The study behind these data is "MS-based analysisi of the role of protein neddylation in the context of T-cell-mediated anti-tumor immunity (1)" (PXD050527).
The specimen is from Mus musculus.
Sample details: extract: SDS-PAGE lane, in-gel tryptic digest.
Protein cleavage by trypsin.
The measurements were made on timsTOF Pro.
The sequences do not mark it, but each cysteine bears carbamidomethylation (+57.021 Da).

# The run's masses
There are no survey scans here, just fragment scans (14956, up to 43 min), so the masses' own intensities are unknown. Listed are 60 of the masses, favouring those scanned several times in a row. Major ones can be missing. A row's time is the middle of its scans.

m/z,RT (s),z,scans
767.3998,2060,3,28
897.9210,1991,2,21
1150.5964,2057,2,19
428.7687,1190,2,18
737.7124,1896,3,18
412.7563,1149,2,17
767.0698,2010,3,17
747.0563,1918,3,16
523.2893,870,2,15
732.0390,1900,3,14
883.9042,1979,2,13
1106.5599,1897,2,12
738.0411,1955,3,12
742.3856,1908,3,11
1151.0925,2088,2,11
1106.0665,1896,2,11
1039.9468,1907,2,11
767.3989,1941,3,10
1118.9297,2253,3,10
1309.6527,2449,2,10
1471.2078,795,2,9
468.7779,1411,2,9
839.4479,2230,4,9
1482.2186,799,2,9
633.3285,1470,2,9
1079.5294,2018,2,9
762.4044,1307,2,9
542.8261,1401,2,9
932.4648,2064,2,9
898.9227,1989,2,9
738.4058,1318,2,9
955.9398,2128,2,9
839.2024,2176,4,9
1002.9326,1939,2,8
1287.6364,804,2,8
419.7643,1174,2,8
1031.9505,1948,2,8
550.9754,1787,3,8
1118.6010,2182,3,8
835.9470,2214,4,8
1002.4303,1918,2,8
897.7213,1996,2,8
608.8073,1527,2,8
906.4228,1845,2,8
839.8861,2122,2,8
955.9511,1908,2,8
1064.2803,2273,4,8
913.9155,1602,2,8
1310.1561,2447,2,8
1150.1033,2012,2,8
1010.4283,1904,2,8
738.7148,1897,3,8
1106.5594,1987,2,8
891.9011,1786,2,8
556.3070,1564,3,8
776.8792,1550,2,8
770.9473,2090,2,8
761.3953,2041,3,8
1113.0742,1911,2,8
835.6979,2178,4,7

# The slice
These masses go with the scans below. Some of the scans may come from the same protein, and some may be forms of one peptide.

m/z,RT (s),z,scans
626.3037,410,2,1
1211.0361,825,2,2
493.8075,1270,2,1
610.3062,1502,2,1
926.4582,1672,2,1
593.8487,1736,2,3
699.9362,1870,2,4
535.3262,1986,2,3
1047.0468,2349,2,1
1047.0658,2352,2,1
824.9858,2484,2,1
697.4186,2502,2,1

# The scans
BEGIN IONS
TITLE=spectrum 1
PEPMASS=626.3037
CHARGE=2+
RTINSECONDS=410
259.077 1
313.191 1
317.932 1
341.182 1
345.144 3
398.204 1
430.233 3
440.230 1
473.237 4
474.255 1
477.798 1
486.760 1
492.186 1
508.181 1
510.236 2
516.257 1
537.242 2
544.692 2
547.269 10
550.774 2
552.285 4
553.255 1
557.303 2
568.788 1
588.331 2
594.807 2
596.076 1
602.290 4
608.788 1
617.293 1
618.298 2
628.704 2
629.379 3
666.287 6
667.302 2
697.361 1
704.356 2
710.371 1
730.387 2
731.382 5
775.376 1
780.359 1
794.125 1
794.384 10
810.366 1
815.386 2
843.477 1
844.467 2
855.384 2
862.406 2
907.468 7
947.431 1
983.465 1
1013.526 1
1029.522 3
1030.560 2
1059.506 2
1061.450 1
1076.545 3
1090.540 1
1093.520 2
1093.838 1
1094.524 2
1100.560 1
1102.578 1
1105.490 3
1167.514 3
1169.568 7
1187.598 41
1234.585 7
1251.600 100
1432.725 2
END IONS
Ions assigned: 345.144 [b4+]; 510.236 [y8-NH3++]; 537.242 [y4+]; 547.269 [y9++]; 553.255 [b10++]; 617.293 [precursor-H2O++]; 666.287 [y5+]; 697.361 [b7-H2O+]; 730.387 [y6-CH4SO+]; 794.384 [y6+]; 862.406 [b8+]; 907.468 [y7+]; 1093.520 [y9+]; 1094.524 [y9+ M+1]; 1105.490 [b10+]; 1251.600 [precursor+]
Interpretation: SAGELKEM[Oxidation]QDK [0.99]

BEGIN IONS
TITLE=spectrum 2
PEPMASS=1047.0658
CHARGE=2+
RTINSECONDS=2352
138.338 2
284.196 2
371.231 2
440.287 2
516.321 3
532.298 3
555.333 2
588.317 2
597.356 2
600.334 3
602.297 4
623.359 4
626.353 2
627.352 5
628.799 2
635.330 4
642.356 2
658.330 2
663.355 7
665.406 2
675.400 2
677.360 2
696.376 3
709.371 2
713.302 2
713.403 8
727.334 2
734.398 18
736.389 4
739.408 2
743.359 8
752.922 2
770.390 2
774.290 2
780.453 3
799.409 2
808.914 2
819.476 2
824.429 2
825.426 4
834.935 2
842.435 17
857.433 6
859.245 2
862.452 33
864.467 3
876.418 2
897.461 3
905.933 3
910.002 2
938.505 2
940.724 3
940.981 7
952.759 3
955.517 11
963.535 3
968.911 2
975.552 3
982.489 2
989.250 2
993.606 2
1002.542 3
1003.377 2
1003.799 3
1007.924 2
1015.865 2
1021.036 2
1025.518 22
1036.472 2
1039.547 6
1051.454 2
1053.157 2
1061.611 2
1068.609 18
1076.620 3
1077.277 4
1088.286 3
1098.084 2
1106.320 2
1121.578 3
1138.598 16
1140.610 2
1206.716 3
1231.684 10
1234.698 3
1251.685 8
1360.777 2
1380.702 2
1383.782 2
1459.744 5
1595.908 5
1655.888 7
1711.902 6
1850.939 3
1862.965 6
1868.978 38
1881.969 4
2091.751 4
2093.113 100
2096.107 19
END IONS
Ions assigned: 284.196 [b3+]; 516.321 [y4+]; 626.353 [b6+]; 663.355 [y5+]; 734.398 [y6+]; 824.429 [b8-H2O+]; 842.435 [b8+]; 862.452 [y7+]; 938.505 [b9-NH3+]; 940.981 [y16++]; 955.517 [b9+]; 1025.518 [y8+]; 1068.609 [b10+]; 1121.578 [y9-NH3+]; 1138.598 [y9+]; 1231.684 [b11+]; 1251.685 [y10+]; 1380.702 [y11+]; 1862.965 [y16-H2O+]; 2093.113 [precursor+]
Interpretation: VIAVDQSEILYQAM[Oxidation]DIIR [0.99]

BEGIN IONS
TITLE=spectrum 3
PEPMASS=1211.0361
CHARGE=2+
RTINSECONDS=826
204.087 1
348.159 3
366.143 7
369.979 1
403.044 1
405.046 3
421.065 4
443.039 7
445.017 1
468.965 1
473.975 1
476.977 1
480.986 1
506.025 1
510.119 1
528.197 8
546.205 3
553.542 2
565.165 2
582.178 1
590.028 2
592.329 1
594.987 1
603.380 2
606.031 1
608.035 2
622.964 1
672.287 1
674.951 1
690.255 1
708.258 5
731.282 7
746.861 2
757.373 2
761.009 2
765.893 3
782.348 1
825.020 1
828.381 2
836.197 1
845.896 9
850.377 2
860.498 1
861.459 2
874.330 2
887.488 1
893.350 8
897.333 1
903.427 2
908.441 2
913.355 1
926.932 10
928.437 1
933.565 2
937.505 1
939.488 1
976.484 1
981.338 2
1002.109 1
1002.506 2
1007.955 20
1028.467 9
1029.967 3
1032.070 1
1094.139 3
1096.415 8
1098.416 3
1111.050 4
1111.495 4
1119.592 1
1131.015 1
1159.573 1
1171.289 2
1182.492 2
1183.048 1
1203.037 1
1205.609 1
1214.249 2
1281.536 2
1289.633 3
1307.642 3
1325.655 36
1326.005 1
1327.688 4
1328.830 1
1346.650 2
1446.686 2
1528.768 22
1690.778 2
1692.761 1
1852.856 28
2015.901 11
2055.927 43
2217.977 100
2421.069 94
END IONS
Ions assigned: none made
Interpretation: unidentified

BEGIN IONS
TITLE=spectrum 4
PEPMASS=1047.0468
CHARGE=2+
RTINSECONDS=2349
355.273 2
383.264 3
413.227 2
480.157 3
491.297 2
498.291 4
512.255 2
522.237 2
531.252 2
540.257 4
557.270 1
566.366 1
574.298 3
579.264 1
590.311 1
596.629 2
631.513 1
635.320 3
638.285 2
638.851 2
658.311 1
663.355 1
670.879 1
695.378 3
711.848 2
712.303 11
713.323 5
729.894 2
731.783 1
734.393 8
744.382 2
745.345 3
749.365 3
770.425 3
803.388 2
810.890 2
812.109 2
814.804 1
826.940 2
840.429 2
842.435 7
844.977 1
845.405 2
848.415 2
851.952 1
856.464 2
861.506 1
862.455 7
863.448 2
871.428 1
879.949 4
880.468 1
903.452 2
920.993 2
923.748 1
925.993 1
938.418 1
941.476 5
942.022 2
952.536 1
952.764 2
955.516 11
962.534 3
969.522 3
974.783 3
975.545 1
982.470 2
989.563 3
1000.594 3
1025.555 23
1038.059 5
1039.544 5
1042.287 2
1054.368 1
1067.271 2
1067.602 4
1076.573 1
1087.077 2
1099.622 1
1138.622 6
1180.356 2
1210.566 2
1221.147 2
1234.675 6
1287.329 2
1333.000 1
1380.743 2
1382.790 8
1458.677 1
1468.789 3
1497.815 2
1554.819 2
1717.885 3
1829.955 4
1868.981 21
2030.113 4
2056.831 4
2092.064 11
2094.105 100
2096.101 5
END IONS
Same precursor as scan 2 and at about the same time. Recurring here: scan 2's b8+, b9+, y5+, y6+, y7+ and y9+.
Ions assigned: 355.273 [a4+]; 383.264 [b4+]; 498.291 [b5+]; 663.355 [y5+]; 695.378 [b7-H2O+]; 734.393 [y6+]; 842.435 [b8+]; 862.455 [y7+]; 955.516 [b9+]; 1038.059 [precursor-H2O++]; 1138.622 [y9+]; 1234.675 [y10-NH3+]; 1380.743 [y11+]
Interpretation: VIAVDQSEILYQAM[Oxidation]DIIR [0.90]

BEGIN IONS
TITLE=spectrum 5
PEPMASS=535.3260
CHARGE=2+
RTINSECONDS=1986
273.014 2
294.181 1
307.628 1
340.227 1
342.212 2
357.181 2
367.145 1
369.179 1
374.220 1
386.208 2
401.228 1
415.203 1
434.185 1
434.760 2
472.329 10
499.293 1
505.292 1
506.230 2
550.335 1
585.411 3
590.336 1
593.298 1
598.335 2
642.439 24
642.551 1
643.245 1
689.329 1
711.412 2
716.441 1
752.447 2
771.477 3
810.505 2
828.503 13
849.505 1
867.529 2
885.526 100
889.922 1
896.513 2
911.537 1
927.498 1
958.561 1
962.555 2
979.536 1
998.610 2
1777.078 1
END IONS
Ions assigned: 357.181 [internal-LGGE]; 472.329 [y4+]; 585.411 [y5+]; 642.439 [y6+]; 711.412 [b8+]; 771.477 [y7+]; 828.503 [y8+]; 885.526 [y9+]; 998.610 [y10+]
Interpretation: ALGGEGLLALR [0.99]

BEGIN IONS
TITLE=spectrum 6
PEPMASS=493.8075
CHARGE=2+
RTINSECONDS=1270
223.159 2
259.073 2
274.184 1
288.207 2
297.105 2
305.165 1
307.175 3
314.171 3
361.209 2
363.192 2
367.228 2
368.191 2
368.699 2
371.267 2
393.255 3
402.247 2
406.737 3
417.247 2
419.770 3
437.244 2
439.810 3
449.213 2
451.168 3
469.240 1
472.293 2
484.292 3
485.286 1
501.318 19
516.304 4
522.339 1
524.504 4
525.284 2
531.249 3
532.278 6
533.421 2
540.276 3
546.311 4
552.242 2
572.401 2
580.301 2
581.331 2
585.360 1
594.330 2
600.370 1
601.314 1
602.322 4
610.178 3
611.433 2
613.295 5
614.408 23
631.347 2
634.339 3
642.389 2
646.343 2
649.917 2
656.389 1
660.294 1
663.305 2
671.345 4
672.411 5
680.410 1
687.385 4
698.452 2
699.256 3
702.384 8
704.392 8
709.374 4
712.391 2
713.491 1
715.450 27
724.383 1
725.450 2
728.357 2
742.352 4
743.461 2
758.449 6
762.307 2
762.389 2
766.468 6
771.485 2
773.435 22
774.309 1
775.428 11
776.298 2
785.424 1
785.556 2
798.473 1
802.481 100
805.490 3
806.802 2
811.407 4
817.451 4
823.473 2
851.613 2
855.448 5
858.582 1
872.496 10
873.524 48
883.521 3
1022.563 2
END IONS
Ions assigned: 274.184 [y2+]; 402.247 [y3+]; 484.292 [y4-NH3+]; 485.286 [precursor-NH3++]; 501.318 [y4+]; 585.360 [b6+]; 614.408 [y5+]; 715.450 [y6+]; 802.481 [y7+]; 873.524 [y8+]
Interpretation: LASTLVQVR [0.99]

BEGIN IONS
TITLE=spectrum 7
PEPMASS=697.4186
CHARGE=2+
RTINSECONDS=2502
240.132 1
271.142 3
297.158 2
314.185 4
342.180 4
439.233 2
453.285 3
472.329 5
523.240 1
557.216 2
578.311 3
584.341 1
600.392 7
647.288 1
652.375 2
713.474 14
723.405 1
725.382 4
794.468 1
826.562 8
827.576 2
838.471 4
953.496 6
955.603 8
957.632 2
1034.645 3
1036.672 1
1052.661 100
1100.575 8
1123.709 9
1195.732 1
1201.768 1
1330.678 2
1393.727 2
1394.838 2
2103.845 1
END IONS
Ions assigned: 271.142 [b4+]; 314.185 [a5+]; 342.180 [b5+]; 439.233 [b6+]; 472.329 [y4+]; 600.392 [y5+]; 652.375 [internal-PELLQA]; 713.474 [y6+]; 826.562 [y7+]; 955.603 [y8+]; 1034.645 [y9-H2O+]; 1052.661 [y9+]; 1123.709 [y10+]
Interpretation: AGAAAPELLQALLR [0.99]

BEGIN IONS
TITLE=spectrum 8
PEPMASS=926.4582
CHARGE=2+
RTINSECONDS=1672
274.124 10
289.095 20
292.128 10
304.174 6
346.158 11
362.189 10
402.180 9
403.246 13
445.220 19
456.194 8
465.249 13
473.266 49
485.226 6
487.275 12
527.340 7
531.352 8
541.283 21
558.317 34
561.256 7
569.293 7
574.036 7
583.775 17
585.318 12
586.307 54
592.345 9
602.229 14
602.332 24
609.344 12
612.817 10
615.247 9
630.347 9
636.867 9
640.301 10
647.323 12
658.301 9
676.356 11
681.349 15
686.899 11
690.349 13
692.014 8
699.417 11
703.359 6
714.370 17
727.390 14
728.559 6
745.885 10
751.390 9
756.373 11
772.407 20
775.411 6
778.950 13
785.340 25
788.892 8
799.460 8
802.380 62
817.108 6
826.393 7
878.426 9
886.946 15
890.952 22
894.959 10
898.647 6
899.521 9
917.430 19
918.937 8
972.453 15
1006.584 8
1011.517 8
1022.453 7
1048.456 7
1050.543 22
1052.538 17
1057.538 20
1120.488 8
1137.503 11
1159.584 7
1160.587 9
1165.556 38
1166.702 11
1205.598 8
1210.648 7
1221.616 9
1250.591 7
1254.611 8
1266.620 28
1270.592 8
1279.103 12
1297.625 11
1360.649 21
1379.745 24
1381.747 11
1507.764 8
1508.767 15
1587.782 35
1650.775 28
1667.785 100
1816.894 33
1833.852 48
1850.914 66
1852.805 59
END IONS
Ions assigned: 456.194 [b4-NH3+]; 586.307 [b5+]; 602.332 [y5+]; 681.349 [y12-H2O++]; 690.349 [y12++]; 785.340 [b7-NH3+]; 802.380 [b7+]; 890.952 [y15++]; 917.430 [precursor-H2O++]; 972.453 [b9-H2O+]; 1050.543 [y9+]; 1120.488 [b10-NH3+]; 1137.503 [b10+]; 1165.556 [y10+]; 1250.591 [b11+]; 1266.620 [y11+]; 1360.649 [b12-H2O+]; 1507.764 [y13+]; 1650.775 [y14-NH3+]; 1667.785 [y14+]
Interpretation: ALCQITDSTM[Oxidation]LQAVER [0.99]

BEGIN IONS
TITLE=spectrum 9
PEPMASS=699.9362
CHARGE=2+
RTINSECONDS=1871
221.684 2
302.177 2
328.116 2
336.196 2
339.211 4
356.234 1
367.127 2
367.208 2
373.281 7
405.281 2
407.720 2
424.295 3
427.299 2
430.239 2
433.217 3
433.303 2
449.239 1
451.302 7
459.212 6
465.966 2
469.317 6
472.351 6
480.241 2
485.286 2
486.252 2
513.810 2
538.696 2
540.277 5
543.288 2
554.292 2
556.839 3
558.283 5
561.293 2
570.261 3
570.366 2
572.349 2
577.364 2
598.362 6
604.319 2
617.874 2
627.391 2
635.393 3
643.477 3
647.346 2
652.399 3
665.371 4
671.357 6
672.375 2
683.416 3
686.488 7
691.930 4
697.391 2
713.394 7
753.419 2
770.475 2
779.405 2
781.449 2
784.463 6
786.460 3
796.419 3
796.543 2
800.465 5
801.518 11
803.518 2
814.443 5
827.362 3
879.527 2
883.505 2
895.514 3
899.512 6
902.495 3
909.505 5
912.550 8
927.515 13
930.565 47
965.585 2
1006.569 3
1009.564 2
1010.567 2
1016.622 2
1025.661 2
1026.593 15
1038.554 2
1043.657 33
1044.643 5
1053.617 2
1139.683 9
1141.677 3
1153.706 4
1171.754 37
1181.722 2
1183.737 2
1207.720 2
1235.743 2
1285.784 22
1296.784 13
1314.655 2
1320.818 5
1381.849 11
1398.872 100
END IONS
Ions assigned: 339.211 [b3-NH3+]; 356.234 [b3+]; 373.281 [y3+]; 407.720 [b7++]; 427.299 [internal-TIVL]; 451.302 [b4-H2O+]; 459.212 [internal-LEDT]; 469.317 [b4+]; 472.351 [y4+]; 513.810 [y9-NH3++]; 570.366 [a5+]; 577.364 [y10-H2O++]; 598.362 [b5+]; 617.874 [b11-H2O++]; 686.488 [y6+]; 713.394 [b6+]; 796.419 [b7-H2O+]; 801.518 [y7+]; 814.443 [b7+]; 909.505 [b8-H2O+]; 912.550 [y8-H2O+]; 927.515 [b8+]; 930.565 [y8+]; 1009.564 [b9-NH3+]; 1010.567 [b9-NH3+ M+1]; 1026.593 [b9+]; 1043.657 [y9+]; 1139.683 [b10+]; 1153.706 [y10-H2O+]; 1171.754 [y10+]; 1235.743 [b11-NH3+]; 1285.784 [y11+]; 1398.872 [precursor+]
Interpretation: LNKLEDTIVLIK [0.99]

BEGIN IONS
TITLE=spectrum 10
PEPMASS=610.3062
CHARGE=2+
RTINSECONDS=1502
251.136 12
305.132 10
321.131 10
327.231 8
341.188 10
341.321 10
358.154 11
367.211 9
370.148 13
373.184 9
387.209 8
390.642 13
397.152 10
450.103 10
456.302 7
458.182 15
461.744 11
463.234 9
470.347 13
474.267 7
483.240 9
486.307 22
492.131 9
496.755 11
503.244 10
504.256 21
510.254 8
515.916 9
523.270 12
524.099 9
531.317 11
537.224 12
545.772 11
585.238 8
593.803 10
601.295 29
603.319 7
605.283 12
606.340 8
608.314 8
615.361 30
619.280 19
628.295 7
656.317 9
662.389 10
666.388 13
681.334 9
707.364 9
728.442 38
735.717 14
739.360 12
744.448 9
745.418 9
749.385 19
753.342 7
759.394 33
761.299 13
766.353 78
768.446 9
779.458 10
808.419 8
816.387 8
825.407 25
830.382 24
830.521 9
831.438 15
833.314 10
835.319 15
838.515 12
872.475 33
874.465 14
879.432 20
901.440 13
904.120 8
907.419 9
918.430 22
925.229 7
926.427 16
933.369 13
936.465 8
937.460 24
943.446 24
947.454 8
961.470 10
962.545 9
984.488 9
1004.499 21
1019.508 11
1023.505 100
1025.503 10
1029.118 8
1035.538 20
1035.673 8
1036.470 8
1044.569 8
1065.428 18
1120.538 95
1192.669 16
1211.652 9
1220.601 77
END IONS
Ions assigned: 341.188 [b4+]; 503.244 [y9-H2O++]; 504.256 [y4+]; 601.295 [precursor-H2O++]; 619.280 [y5+]; 766.353 [y6+]; 879.432 [y7+]; 918.430 [y8-H2O+]; 936.465 [y8+]; 1023.505 [y9+]; 1120.538 [y10+]
Interpretation: VPSGLFDTNNR [0.90]

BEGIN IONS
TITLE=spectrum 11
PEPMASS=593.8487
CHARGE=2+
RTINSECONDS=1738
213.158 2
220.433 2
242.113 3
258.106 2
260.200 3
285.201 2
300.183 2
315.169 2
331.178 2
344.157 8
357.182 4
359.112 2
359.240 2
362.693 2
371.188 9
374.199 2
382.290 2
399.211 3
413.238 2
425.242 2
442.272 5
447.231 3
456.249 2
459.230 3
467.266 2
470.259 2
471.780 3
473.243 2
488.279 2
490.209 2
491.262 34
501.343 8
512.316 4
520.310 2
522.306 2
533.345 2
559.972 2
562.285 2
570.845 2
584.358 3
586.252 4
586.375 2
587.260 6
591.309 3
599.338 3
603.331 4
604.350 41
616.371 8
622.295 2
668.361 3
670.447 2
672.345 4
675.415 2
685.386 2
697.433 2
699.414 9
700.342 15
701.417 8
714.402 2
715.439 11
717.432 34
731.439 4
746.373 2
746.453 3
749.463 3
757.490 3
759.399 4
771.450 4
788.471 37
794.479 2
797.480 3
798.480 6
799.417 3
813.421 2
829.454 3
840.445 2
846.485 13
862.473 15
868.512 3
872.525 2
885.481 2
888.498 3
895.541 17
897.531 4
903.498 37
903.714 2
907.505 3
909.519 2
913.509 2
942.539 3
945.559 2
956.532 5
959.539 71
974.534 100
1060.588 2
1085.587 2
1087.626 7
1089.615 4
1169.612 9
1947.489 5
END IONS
Ions assigned: 213.158 [b2+]; 442.272 [a5+]; 470.259 [b5+]; 473.243 [y4-H2O+]; 491.262 [y4+]; 604.350 [y5+]; 699.414 [y6-H2O+]; 717.432 [y6+]; 771.450 [y7-NH3+]; 788.471 [y7+]; 797.480 [b8+]; 885.481 [y8-H2O+]; 903.498 [y8+]; 956.532 [y9-H2O+]; 974.534 [y9+]; 1087.626 [y10+]
Interpretation: VLADALLTQSR [0.99]
Probably mixed in: VEPM[Oxidation]VDQLLK, 2+, precursor 594.32. Ions: 260.200 [y2+]; 501.343 [y4+]; 616.371 [y5+]; 715.439 [y6+]; 862.473 [y7+]

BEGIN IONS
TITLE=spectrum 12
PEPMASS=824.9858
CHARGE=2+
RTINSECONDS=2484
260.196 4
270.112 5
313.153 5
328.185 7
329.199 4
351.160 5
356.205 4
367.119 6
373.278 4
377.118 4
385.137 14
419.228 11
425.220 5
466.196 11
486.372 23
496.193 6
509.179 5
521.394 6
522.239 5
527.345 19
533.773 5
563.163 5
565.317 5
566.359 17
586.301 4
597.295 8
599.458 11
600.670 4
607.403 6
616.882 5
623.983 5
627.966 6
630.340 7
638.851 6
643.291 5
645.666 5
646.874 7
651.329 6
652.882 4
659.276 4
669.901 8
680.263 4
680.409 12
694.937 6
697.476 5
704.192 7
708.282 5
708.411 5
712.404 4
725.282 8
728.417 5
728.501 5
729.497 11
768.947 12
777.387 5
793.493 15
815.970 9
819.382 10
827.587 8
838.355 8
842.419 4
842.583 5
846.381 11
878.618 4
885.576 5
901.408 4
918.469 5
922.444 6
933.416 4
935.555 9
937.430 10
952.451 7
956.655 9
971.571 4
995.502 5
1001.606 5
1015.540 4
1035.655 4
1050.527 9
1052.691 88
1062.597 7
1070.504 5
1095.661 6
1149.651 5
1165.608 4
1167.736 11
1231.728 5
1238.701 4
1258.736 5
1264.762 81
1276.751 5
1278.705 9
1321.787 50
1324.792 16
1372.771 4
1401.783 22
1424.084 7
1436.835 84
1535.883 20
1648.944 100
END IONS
Ions assigned: 260.196 [y2+]; 270.112 [internal-DGP]; 328.185 [b3+]; 373.278 [y3+]; 385.137 [internal-DGPD]; 486.372 [y4+]; 597.295 [b6+]; 599.458 [y5+]; 652.882 [y12-NH3++]; 680.409 [internal-PENIIL]; 815.970 [precursor-H2O++]; 937.430 [b9+]; 1035.655 [y9-NH3+]; 1050.527 [b10+]; 1052.691 [y9+]; 1264.762 [y11+]; 1321.787 [y12+]; 1372.771 [b13-NH3+]; 1436.835 [y13+]; 1535.883 [y14+]
Interpretation: IVDGPDPENIILILK [0.99]

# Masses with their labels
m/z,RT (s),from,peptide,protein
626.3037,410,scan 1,SAGELKEM[Oxidation]QDK,Smc2
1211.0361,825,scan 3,unknown,-
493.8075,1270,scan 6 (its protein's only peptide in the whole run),LASTLVQVR,Arhgap30 (rests on one peptide)
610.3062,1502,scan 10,VPSGLFDTNNR,Dennd4c
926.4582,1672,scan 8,ALCQITDSTM[Oxidation]LQAVER,Copg1
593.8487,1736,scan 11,VLADALLTQSR,Tarbp1
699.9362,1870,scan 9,LNKLEDTIVLIK,Prmt3
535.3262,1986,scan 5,ALGGEGLLALR,Tarbp1
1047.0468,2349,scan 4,VIAVDQSEILYQAM[Oxidation]DIIR,Prmt3
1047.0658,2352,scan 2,VIAVDQSEILYQAM[Oxidation]DIIR,Prmt3
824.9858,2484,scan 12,IVDGPDPENIILILK,Dnajc13
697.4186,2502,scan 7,AGAAAPELLQALLR,Nfkb2

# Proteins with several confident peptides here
- Scans 2, 4 and 9: 2 peptides of Protein arginine N-methyltransferase 3 (Prmt3, Q922H1). These scans cover residues 278-307 of its 528 residues.
- Scans 5 and 11: 2 peptides of tRNA (guanosine(18)-2'-O)-methyltransferase TARBP1 (Tarbp1, E9Q368). These scans cover residues 4-14 and 462-472 of its 1579 residues.